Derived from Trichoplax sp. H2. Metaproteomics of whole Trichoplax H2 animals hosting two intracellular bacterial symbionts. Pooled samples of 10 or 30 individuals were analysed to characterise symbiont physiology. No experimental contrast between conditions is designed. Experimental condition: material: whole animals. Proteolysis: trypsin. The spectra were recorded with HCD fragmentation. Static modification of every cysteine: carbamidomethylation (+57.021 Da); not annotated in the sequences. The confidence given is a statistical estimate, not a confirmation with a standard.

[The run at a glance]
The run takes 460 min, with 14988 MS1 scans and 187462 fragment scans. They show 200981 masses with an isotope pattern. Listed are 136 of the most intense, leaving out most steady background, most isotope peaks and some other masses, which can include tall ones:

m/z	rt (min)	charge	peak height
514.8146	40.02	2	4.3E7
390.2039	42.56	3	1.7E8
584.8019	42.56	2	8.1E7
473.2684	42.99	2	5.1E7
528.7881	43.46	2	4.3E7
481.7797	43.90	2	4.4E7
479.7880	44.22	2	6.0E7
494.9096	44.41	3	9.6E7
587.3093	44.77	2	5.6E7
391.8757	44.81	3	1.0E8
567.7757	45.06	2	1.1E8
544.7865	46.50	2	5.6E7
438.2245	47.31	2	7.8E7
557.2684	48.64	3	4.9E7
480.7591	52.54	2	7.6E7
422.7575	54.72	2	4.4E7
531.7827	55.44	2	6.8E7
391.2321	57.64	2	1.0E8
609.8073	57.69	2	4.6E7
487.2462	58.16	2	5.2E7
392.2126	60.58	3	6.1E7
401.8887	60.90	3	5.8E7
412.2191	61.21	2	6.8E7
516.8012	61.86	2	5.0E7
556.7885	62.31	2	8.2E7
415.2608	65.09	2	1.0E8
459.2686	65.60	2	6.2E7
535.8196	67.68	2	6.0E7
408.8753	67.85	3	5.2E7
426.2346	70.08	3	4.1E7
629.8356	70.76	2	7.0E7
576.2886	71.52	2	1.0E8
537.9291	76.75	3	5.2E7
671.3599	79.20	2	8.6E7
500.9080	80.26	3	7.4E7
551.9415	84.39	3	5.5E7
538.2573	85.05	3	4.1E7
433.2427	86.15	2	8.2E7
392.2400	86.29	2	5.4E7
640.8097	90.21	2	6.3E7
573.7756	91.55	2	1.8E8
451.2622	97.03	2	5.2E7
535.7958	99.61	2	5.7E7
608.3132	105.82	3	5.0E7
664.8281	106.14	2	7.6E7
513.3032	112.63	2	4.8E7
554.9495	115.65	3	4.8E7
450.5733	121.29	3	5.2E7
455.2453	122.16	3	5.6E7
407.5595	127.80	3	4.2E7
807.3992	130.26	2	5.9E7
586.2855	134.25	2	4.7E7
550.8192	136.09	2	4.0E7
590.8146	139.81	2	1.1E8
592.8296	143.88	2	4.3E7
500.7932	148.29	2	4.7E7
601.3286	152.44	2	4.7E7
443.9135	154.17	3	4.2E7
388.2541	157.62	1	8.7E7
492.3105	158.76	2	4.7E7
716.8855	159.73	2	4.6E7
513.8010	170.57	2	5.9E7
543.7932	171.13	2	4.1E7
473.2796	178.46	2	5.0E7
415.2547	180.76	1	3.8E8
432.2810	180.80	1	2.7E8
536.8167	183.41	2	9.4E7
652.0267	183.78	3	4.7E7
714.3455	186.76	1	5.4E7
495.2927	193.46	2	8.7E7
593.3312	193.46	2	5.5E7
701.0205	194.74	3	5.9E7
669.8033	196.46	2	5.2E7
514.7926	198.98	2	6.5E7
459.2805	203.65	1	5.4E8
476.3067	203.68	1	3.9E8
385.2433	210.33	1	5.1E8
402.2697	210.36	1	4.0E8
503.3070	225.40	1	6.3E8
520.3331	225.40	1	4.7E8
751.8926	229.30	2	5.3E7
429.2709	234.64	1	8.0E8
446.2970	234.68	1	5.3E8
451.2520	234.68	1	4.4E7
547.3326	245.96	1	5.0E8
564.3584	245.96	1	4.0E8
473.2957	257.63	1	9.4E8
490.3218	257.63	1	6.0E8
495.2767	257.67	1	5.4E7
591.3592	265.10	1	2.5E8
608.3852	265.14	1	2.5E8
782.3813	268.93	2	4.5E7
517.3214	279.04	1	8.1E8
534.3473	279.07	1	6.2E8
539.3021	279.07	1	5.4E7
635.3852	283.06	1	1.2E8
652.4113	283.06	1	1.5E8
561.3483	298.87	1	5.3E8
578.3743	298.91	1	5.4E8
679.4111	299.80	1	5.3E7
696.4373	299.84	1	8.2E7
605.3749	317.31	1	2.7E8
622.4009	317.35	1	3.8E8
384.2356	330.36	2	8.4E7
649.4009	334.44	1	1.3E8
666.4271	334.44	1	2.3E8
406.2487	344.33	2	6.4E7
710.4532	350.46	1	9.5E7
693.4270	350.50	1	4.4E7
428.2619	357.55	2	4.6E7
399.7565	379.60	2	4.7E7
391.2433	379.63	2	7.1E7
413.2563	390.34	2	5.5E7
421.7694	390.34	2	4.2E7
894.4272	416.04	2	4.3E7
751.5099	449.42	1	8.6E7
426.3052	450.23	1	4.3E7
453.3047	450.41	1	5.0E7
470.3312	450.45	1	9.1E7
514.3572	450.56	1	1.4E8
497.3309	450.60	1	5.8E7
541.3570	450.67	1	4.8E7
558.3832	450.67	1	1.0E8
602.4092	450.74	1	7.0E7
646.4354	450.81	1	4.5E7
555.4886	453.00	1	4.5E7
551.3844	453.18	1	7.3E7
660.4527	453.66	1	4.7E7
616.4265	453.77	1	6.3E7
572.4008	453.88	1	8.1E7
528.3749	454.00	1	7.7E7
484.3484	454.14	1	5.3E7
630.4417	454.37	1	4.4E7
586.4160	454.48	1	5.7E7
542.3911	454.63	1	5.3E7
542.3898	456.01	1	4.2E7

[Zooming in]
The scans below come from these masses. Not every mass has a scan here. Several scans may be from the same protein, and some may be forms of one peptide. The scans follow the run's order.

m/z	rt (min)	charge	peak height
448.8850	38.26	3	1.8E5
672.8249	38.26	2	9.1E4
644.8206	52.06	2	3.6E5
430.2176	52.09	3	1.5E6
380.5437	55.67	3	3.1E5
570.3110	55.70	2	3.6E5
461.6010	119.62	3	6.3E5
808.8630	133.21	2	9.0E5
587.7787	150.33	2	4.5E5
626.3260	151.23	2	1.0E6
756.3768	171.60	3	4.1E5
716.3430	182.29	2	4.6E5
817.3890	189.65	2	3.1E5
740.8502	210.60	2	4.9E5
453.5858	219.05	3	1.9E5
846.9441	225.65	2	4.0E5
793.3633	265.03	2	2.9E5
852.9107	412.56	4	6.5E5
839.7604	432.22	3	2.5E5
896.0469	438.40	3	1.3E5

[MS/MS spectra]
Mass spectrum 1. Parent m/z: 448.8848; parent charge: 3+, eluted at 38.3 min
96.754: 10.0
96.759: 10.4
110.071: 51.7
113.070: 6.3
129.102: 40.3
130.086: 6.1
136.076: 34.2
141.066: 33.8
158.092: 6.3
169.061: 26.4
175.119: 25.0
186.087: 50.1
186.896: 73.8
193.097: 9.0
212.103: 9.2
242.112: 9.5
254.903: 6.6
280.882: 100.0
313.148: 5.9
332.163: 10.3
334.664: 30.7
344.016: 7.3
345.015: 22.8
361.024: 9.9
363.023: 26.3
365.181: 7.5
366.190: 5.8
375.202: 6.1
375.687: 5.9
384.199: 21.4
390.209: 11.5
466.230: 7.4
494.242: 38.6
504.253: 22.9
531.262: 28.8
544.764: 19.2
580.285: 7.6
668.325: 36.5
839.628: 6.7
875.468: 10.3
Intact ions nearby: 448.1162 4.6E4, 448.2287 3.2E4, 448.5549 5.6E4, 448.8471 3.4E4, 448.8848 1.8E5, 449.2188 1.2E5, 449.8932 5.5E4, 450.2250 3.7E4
Annotation: y_1 at 175.12 | y_4 at 531.26 | y_5 at 668.33 | y_5^2 at 334.66 | y_6^2 at 384.20 | y_8^2 at 494.24 | y_9^2 at 544.76 | y_10^2 at 580.29 | b_2 at 186.09 | y_6-NH3^2 at 375.69 | b_2-NH3 at 169.06 | a_2 at 158.09 | imm H at 110.07 | imm Y at 136.08
Sequence: ANATGYVHNQNR
P(correct): 0.99
Alternative assignments: none
From: Acyl-ACP thioesterase-like C-terminal domain-containing protein (TRIADDRAFT_57415, B3RZD8, Trichoplax adhaerens)

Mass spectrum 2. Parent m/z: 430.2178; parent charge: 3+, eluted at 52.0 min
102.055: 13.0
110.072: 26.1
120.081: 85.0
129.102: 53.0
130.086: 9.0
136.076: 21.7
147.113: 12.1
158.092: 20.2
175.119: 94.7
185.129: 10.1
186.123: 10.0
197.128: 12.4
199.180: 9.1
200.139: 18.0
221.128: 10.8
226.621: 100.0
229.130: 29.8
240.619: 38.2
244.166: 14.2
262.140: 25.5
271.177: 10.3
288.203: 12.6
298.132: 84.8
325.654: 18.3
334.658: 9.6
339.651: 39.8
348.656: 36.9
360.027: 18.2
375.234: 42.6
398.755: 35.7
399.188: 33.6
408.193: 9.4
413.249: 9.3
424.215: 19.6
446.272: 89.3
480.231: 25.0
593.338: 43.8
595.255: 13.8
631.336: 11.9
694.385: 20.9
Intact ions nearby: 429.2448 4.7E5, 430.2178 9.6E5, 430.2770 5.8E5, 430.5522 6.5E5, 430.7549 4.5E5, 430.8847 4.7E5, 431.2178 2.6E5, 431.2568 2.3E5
Annotation: y_1 at 175.12 | y_2 at 288.20 | y_3 at 375.23 | y_4 at 446.27 | y_5 at 593.34 | y_6 at 694.39 | b_4 at 480.23 | b_4^2 at 240.62 | b_5 at 595.26 | b_5^2 at 298.13 | b_6^2 at 348.66 | y_1-NH3 at 158.09 | y_2-NH3 at 271.18 | b_6-H2O^2 at 339.65 | prec-H2O^3 at 424.22 | imm E at 102.06 | imm H at 110.07 | imm F at 120.08
Sequence: GREHDTFASIR
P(correct): 0.99
Alternative assignments: none
From: L-type lectin-like domain-containing protein (TRIADDRAFT_28425, B3S302, Trichoplax adhaerens)

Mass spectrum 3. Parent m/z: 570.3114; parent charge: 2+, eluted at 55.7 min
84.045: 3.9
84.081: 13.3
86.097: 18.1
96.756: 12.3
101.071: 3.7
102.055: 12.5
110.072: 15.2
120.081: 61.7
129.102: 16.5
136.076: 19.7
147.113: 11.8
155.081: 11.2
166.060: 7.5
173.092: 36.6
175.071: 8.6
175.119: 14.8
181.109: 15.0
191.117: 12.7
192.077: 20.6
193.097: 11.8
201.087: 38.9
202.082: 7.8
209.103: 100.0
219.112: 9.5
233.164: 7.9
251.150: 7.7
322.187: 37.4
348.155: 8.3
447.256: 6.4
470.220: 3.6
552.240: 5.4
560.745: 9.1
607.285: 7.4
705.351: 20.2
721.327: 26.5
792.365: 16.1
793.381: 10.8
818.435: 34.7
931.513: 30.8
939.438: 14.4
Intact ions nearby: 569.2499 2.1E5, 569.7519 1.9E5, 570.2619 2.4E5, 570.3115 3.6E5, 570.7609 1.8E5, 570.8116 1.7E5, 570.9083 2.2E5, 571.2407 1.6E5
Annotation: y_1 at 175.12 | y_6 at 705.35 | y_7 at 818.44 | y_8 at 931.51 | b_2 at 209.10 | b_3 at 322.19 | a_2 at 181.11 | imm E-H2O at 84.05 | imm L/I at 86.10 | imm Q at 101.07 | imm E at 102.06 | imm H at 110.07
Sequence: AHILSESQVR
P(correct): 0.90
Alternative assignments: none
From: Signal transducer and activator of transcription (TRIADDRAFT_53918, B3RME3, Trichoplax adhaerens)
Probable co-eluting peptide: AEFANCGGSVK, 2+, precursor 570.26. Ions: y_1 at 147.11 | b_2 at 201.09 | b_3 at 348.16 | y_5 at 447.26 | y_6 at 607.29 | y_7 at 721.33 | y_8 at 792.37 | y_9 at 939.44

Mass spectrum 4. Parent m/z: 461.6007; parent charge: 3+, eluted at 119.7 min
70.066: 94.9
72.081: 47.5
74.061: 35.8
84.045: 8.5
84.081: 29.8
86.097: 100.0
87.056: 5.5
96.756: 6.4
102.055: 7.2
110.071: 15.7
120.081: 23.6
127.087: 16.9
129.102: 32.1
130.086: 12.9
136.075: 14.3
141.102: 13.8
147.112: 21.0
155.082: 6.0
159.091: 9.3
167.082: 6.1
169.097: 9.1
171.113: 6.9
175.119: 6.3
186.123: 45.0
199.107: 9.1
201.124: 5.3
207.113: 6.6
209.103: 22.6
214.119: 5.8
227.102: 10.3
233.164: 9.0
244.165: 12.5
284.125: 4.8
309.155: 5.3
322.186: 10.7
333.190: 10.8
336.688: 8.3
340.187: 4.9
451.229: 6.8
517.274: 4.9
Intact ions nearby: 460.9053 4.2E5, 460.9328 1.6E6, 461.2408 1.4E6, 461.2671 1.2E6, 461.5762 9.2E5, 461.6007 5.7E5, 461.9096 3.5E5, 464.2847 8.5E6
Annotation: nothing assigned
Sequence: none found

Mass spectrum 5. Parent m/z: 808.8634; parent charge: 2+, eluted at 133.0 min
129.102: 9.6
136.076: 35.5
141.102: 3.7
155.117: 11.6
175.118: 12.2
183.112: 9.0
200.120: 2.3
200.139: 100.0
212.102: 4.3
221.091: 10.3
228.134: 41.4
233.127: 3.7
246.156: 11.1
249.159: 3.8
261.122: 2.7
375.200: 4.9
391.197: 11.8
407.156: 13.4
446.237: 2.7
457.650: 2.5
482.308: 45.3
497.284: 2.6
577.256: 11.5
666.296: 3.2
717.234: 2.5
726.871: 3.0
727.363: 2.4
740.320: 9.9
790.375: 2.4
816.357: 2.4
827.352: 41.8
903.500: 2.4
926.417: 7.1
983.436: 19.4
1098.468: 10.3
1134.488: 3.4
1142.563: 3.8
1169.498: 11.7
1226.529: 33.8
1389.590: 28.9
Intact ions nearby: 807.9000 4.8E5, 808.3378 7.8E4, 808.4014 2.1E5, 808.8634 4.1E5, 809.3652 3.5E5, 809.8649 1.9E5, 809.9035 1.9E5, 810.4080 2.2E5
Annotation: y_1 at 175.12 | y_2 at 246.16 | y_3 at 375.20 | y_5 at 577.26 | y_6 at 740.32 | y_7 at 827.35 | y_8 at 926.42 | y_9 at 983.44 | y_10 at 1098.47 | y_11 at 1169.50 | y_12 at 1226.53 | y_13 at 1389.59 | b_2 at 228.13 | b_3 at 391.20 | b_8 at 790.38 | a_2 at 200.14 | int YG at 221.09 | int YGAD at 407.16 | imm Y at 136.08
Sequence: NIYGADGVSYSDEAR
P(correct): 0.99
Alternative assignments: none
From: C-1-tetrahydrofolate synthase, cytoplasmic (TRIADDRAFT_49681, B3RLI4, Trichoplax adhaerens)

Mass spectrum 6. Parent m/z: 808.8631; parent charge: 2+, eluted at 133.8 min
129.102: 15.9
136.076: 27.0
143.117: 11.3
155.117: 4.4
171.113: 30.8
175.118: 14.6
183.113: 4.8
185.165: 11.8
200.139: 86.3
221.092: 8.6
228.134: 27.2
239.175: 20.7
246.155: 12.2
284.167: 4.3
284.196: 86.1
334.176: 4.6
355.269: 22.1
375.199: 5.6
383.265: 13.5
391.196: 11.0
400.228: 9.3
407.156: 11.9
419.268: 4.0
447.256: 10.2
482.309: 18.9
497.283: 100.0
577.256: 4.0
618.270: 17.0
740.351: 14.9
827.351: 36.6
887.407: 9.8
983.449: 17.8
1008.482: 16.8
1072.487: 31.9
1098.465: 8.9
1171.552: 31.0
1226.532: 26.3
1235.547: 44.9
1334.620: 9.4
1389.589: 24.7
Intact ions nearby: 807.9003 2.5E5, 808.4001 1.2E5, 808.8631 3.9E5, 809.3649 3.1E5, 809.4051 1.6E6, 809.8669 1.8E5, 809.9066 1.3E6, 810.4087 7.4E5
The same precursor as scan 5. Shared peaks include scan 5's y_2, y_3, y_5, y_7, y_9, y_10, y_12 and y_13.
Annotation: y_1 at 175.12 | y_2 at 246.16 | y_3 at 375.20 | y_5 at 577.26 | y_7 at 827.35 | y_9 at 983.45 | y_10 at 1098.47 | y_12 at 1226.53 | y_13 at 1389.59 | b_2 at 228.13 | b_3 at 391.20 | a_2 at 200.14 | int IYG at 334.18 | int YGAD at 407.16 | imm Y at 136.08
Sequence: NIYGADGVSYSDEAR
P(correct): 0.99
Alternative assignments: none
From: C-1-tetrahydrofolate synthase, cytoplasmic (TRIADDRAFT_49681, B3RLI4, Trichoplax adhaerens)

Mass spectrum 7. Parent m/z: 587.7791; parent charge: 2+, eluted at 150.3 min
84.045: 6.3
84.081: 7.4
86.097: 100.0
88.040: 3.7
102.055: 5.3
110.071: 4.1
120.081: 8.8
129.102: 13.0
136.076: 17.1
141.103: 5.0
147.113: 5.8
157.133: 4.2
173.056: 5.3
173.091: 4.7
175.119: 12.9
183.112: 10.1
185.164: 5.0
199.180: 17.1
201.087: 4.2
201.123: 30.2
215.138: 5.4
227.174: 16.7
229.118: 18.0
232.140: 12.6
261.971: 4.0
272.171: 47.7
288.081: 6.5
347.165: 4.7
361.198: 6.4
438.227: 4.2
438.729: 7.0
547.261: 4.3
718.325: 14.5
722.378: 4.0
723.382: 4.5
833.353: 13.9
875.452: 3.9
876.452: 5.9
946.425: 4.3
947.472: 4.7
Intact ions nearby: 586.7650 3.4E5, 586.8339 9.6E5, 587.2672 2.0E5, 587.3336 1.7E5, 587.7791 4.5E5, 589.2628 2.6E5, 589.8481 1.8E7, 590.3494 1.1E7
Annotation: y_1 at 175.12 | y_2 at 361.20 | y_4 at 547.26 | y_6 at 718.33 | y_7 at 833.35 | b_2 at 229.12 | a_2 at 201.12 | int DG at 173.06 | imm E-H2O at 84.05 | imm L/I at 86.10 | imm D at 88.04 | imm E at 102.06
Sequence: LDIDGNGEWR
P(correct): 0.99
Alternative assignments: none
From: L-type lectin-like domain-containing protein (TRIADDRAFT_28425, B3S302, Trichoplax adhaerens)

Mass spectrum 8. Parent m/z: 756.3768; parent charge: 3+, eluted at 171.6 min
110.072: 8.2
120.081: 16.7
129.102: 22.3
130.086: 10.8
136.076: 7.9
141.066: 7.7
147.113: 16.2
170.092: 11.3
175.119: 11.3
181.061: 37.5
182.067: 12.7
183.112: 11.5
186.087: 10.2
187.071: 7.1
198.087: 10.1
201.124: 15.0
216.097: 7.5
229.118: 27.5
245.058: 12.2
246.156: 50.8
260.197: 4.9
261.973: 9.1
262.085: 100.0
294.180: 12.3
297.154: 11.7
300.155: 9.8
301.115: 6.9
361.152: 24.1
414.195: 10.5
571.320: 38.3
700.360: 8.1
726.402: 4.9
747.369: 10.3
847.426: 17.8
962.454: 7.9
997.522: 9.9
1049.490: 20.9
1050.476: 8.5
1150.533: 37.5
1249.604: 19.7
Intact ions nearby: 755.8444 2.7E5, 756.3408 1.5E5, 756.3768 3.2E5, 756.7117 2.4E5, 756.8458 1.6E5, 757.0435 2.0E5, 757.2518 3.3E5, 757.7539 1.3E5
Annotation: y_1 at 147.11 | y_2 at 260.20 | y_6 at 726.40 | y_9 at 997.52 | b_2 at 229.12 | b_3 at 300.16 | b_4 at 414.20 | y_1-H2O at 129.10 | y_1-NH3 at 130.09 | y_14-NH3^2 at 747.37 | a_2 at 201.12 | imm H at 110.07
Sequence: IDANVEDTQANVEAAHSEILK
P(correct): 0.90
Alternative assignments: none
From: t-SNARE coiled-coil homology domain-containing protein (TRIADDRAFT_19936, B3RJT6, Trichoplax adhaerens)
Probable co-eluting peptide: NM[Oxidation]VTSDFEPLDAR, 2+, precursor 755.84. Ions: y_1 at 175.12 | y_2 at 246.16 | b_2 at 262.09 | b_3 at 361.15 | y_5 at 571.32 | y_6 at 700.36 | y_7 at 847.43 | y_8 at 962.45 | y_9 at 1049.49 | y_10 at 1150.53 | y_11 at 1249.60

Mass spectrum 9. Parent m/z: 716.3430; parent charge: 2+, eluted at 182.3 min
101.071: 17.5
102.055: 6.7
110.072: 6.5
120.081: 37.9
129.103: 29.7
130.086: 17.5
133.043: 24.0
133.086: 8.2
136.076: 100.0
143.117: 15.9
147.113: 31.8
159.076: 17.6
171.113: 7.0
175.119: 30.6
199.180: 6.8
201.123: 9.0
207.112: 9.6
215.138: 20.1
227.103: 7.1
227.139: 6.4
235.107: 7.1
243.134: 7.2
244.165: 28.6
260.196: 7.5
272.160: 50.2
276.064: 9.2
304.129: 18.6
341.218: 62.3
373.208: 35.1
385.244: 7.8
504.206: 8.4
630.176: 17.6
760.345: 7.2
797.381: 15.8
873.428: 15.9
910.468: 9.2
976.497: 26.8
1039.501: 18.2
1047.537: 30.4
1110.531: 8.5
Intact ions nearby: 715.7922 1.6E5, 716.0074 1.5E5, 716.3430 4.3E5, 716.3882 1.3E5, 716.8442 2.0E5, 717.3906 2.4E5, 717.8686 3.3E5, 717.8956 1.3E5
Annotation: y_1 at 147.11 | y_3 at 373.21 | y_6 at 797.38 | y_7 at 910.47 | y_8 at 1039.50 | y_9 at 1110.53 | b_2 at 159.08 | y_1-H2O at 129.10 | y_1-NH3 at 130.09 | b_3-H2O at 304.13 | b_5-H2O at 504.21 | imm E at 102.06 | imm F at 120.08 | imm Y at 136.08
Sequence: GTYAEIYNFPEK
P(correct): 0.99
Alternative assignments: none
From: Ribosomal eL28/Mak16 domain-containing protein (TRIADDRAFT_28427, B3S2R4, Trichoplax adhaerens)

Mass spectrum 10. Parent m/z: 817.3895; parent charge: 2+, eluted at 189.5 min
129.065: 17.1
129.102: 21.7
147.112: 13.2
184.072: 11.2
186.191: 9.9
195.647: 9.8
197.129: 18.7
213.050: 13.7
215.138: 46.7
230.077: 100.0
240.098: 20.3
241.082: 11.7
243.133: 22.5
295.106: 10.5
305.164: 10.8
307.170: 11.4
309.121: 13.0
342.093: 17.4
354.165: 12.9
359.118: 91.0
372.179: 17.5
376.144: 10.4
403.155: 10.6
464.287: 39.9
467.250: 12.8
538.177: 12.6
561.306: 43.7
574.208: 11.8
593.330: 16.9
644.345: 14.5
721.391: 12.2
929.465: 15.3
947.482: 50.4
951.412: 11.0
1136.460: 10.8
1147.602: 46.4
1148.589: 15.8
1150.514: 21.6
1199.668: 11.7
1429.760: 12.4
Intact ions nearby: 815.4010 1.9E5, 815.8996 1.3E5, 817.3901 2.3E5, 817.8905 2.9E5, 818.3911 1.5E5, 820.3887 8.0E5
Annotation: y_1 at 147.11 | y_4 at 464.29 | y_5 at 593.33 | y_7 at 721.39 | y_9 at 947.48 | y_11 at 1147.60 | b_2 at 230.08 | b_3 at 359.12 | b_5 at 574.21 | y_1-H2O at 129.10 | y_9-H2O at 929.47 | b_2-NH3 at 213.05 | b_3-NH3 at 342.09 | int GA at 129.07 | int LE-CO at 215.14 | int LE at 243.13
Sequence: NDEQSLEPGAEGFLK
P(correct): 0.99
Alternative assignments: none
From: L-type lectin-like domain-containing protein (TRIADDRAFT_28425, B3S302, Trichoplax adhaerens)

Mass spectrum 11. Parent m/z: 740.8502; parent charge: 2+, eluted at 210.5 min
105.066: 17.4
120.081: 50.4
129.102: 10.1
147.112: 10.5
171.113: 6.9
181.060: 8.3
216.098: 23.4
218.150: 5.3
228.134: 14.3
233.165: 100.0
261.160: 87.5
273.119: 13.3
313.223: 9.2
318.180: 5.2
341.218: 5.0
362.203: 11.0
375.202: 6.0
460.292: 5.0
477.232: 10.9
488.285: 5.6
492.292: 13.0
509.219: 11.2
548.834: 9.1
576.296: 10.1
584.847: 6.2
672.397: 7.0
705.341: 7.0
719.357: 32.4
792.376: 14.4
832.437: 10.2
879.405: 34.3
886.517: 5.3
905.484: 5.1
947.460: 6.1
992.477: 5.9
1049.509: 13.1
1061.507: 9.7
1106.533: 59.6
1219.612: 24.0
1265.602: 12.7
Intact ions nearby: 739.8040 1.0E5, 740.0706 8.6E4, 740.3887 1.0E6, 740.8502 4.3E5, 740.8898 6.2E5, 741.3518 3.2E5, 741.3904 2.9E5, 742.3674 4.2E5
Annotation: y_1 at 147.11 | y_2 at 218.15 | y_4 at 509.22 | y_6 at 719.36 | y_7 at 832.44 | y_8 at 947.46 | y_9 at 1061.51 | y_11 at 1265.60 | b_2 at 216.10 | b_3 at 273.12 | y_1-H2O at 129.10 | imm F at 120.08
Sequence: SQGFNDLPICMAK
P(correct): 0.99
Alternative assignments: none
From: C-1-tetrahydrofolate synthase, cytoplasmic (TRIADDRAFT_49681, B3RLI4, Trichoplax adhaerens)
Probable co-eluting peptide: LFIGGLSSEVDNTK, 2+, precursor 740.39. Ions: b_2 at 261.16 | y_3 at 362.20 | y_4 at 477.23 | b_5 at 488.29 | y_5 at 576.30 | y_6 at 705.34 | y_7 at 792.38 | y_8 at 879.41 | y_10 at 1049.51 | y_11 at 1106.53 | y_12 at 1219.61

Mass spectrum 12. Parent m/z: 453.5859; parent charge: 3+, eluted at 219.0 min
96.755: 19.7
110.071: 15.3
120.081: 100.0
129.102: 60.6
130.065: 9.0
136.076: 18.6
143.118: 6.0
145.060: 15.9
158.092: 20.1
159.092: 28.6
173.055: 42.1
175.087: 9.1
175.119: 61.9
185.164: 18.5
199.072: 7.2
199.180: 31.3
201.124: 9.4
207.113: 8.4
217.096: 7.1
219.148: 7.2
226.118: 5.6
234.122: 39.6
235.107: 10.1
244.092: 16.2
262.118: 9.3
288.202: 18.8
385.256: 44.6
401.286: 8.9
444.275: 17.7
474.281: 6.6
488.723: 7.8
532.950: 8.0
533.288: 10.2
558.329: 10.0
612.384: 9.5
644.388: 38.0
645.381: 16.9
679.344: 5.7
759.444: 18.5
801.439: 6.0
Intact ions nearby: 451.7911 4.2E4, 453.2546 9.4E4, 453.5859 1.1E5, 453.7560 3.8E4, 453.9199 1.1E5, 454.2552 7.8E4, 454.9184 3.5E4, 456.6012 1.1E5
Annotation: y_1 at 175.12 | y_2 at 288.20 | y_3 at 385.26 | y_5 at 612.38 | y_6 at 759.44 | y_7^2 at 444.28 | y_9^2 at 558.33 | b_2 at 173.06 | b_3 at 244.09 | y_1-NH3 at 158.09 | a_2 at 145.06 | int FN-CO at 234.12 | int FN at 262.12 | imm F at 120.08
Sequence: DGALDKFNLPIR
P(correct): 0.99
Alternative assignments: none
From: Chorein N-terminal domain-containing protein (TRIADDRAFT_21612, B3RNS2, Trichoplax adhaerens)

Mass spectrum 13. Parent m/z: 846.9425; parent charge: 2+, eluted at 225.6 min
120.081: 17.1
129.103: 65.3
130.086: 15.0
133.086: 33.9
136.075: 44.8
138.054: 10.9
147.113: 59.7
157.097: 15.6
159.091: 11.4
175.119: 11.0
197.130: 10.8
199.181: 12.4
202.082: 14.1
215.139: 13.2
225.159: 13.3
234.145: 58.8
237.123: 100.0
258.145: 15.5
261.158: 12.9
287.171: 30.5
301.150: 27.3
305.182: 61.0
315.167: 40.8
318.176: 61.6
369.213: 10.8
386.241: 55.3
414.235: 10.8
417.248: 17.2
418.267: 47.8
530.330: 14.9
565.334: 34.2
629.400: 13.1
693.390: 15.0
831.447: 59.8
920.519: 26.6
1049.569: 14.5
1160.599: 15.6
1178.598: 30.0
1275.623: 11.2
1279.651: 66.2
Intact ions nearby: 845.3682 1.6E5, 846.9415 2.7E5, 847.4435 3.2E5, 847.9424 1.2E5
Annotation: y_1 at 147.11 | y_2 at 234.15 | y_3 at 305.18 | y_4 at 418.27 | y_5 at 565.33 | y_6 at 693.39 | y_8 at 920.52 | y_9 at 1049.57 | y_10 at 1178.60 | y_11 at 1279.65 | b_2 at 157.10 | b_4 at 301.15 | b_5 at 414.24 | b_12 at 1275.62 | y_1-NH3 at 130.09 | y_3-H2O at 287.17 | y_10-H2O at 1160.60 | a_2 at 129.10 | a_5 at 386.24 | int LT-H2O at 197.13 | int GSG at 202.08 | int LT at 215.14 | int SGL at 258.15 | int FL at 261.16 | int GSGL at 315.17 | imm F at 120.08
Sequence: VGSGLTEENLQFLASK
P(correct): 0.99
Alternative assignments: none
From: Signal transducer and activator of transcription (TRIADDRAFT_53918, B3RME3, Trichoplax adhaerens)

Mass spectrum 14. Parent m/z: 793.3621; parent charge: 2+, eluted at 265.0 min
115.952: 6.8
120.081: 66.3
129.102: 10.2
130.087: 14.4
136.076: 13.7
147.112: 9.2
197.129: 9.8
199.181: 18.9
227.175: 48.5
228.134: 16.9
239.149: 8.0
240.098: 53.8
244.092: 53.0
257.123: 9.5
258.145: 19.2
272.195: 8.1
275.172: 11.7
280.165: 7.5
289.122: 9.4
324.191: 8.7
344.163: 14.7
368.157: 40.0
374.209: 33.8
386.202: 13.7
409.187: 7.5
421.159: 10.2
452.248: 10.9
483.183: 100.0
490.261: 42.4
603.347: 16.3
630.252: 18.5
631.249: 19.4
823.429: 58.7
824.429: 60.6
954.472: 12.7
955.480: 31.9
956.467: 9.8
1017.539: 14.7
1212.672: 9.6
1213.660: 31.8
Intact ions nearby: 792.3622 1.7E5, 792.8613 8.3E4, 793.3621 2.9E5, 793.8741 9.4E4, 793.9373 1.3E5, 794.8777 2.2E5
Annotation: nothing assigned
Sequence: no confident match

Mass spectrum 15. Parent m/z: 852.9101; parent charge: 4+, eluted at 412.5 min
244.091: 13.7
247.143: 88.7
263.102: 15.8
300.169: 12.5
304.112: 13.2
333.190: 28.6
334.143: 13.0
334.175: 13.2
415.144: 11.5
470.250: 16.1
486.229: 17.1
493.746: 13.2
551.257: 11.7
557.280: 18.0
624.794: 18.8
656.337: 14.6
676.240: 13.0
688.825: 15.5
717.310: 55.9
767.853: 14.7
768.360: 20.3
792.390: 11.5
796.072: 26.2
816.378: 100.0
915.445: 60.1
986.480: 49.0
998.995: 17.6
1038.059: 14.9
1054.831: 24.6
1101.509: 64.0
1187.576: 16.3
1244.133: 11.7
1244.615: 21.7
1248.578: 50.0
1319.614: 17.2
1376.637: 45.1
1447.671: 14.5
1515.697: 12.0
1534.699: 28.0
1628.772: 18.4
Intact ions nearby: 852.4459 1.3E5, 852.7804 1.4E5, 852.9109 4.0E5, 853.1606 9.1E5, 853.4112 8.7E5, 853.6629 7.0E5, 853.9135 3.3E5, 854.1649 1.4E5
Annotation: y_2 at 333.19 | y_3 at 470.25 | y_4 at 557.28 | y_5 at 717.31 | y_6 at 816.38 | y_7 at 915.45 | y_8 at 986.48 | y_8^2 at 493.75 | y_9 at 1101.51 | y_9^2 at 551.26 | y_10 at 1248.58 | y_10^2 at 624.79 | y_11 at 1319.61 | y_12 at 1376.64 | y_12^2 at 688.83 | y_13 at 1447.67 | y_14 at 1534.70 | y_14^2 at 767.85 | y_22^2 at 1187.58 | y_23^2 at 1244.13 | y_29^3 at 1054.83 | b_2 at 247.14 | b_3 at 334.18 | int EN at 244.09 | int FD at 263.10 | int SDT at 304.11 | int REEA at 486.23 | y_14^2 iso1 at 768.36
Sequence: FVSDTENELAAVREEAISAGAFDAVVCSHWK
P(correct): 0.99
Alternative assignments: none
From: C-1-tetrahydrofolate synthase, cytoplasmic (TRIADDRAFT_49681, B3RLI4, Trichoplax adhaerens)

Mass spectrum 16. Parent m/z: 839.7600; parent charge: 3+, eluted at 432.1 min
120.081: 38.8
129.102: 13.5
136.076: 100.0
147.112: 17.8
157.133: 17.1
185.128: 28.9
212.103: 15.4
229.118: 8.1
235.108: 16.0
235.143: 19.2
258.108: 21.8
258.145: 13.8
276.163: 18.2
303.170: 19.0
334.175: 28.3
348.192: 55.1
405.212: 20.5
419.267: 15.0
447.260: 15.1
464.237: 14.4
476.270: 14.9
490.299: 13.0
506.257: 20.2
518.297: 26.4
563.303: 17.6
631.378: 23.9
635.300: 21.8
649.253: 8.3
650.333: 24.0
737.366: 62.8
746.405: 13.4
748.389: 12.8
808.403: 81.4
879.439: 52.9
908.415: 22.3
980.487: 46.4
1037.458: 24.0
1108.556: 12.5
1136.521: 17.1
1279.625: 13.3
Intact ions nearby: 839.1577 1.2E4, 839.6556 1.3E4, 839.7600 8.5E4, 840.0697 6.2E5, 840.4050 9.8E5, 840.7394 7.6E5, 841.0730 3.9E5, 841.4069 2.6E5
Annotation: y_2 at 276.16 | y_3 at 405.21 | y_4 at 506.26 | y_5 at 635.30 | y_6 at 748.39 | y_7 at 908.42 | y_8 at 1037.46 | y_9 at 1136.52 | imm F at 120.08
Sequence: FQNNPVNLLEIVVECLETETR
P(correct): 0.90
Alternative assignments: none
From: Signal transducer and activator of transcription (TRIADDRAFT_53918, B3RME3, Trichoplax adhaerens)
Probable co-eluting peptide: LAYVALDFEQEMQTAASSSSLEK, 3+, precursor 840.07. Ions: y_1 at 147.11 | b_2 at 185.13 | b_3 at 348.19 | b_4 at 447.26 | y_4 at 476.27 | b_5 at 518.30 | y_5 at 563.30 | b_6 at 631.38 | y_6 at 650.33 | y_7 at 737.37 | b_7 at 746.41 | y_8 at 808.40 | y_9 at 879.44 | y_10 at 980.49 | y_11 at 1108.56 | b_11 at 1279.63

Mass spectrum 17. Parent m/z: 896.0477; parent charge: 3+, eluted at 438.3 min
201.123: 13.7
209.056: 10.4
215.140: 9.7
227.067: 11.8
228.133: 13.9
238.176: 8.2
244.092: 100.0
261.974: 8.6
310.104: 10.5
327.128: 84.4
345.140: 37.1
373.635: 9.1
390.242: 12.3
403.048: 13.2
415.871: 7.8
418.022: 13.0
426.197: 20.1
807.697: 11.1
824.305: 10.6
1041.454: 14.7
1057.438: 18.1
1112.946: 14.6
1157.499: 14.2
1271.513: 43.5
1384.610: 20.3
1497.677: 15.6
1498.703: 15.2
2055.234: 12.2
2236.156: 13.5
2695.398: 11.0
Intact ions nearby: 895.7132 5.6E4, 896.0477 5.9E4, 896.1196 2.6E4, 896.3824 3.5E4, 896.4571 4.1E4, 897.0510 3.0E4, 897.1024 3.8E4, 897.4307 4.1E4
Annotation: nothing assigned
Sequence: none found

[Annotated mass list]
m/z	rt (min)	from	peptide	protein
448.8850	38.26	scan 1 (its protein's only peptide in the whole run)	ANATGYVHNQNR	Acyl-ACP thioesterase-like C-terminal domain-containing protein (B3RZD8) (rests on one peptide)
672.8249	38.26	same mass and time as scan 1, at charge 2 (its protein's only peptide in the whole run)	ANATGYVHNQNR	Acyl-ACP thioesterase-like C-terminal domain-containing protein (B3RZD8) (rests on one peptide)
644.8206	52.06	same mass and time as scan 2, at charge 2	GREHDTFASIR	L-type lectin-like domain-containing protein (B3S302)
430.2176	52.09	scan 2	GREHDTFASIR	L-type lectin-like domain-containing protein (B3S302)
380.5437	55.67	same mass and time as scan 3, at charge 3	AHILSESQVR	Signal transducer and activator of transcription (B3RME3)
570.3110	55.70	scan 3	AHILSESQVR	Signal transducer and activator of transcription (B3RME3)
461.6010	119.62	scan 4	unknown	-
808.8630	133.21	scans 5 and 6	NIYGADGVSYSDEAR	C-1-tetrahydrofolate synthase, cytoplasmic (B3RLI4)
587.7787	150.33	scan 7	LDIDGNGEWR	L-type lectin-like domain-containing protein (B3S302)
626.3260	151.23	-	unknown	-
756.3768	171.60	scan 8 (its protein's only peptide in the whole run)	IDANVEDTQANVEAAHSEILK	t-SNARE coiled-coil homology domain-containing protein (B3RJT6) (rests on one peptide)
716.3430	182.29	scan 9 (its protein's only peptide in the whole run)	GTYAEIYNFPEK	Ribosomal eL28/Mak16 domain-containing protein (B3S2R4) (rests on one peptide)
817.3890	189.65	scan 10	NDEQSLEPGAEGFLK	L-type lectin-like domain-containing protein (B3S302)
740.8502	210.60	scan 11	SQGFNDLPICMAK	C-1-tetrahydrofolate synthase, cytoplasmic (B3RLI4)
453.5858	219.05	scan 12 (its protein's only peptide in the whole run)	DGALDKFNLPIR	Chorein N-terminal domain-containing protein (B3RNS2) (rests on one peptide)
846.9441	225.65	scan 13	VGSGLTEENLQFLASK	Signal transducer and activator of transcription (B3RME3)
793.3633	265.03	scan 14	unknown	-
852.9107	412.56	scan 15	FVSDTENELAAVREEAISAGAFDAVVCSHWK	C-1-tetrahydrofolate synthase, cytoplasmic (B3RLI4)
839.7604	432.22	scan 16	FQNNPVNLLEIVVECLETETR	Signal transducer and activator of transcription (B3RME3)
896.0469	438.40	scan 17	unknown	-

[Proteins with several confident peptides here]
- Scans 2, 7 and 10: 3 peptides of L-type lectin-like domain-containing protein (TRIADDRAFT_28425, B3S302, Trichoplax adhaerens). These scans cover residues 20-34, 187-197 and 207-216 of its 327 residues.
- Scans 3, 13 and 16: 3 peptides of Signal transducer and activator of transcription (TRIADDRAFT_53918, B3RME3, Trichoplax adhaerens). These scans cover residues 75-95, 364-373 and 491-506 of its 770 residues.
- Scans 5, 6, 11 and 15: 3 peptides of C-1-tetrahydrofolate synthase, cytoplasmic (TRIADDRAFT_49681, B3RLI4, Trichoplax adhaerens). These scans cover residues 717-747, 790-804 and 812-824 of its 893 residues.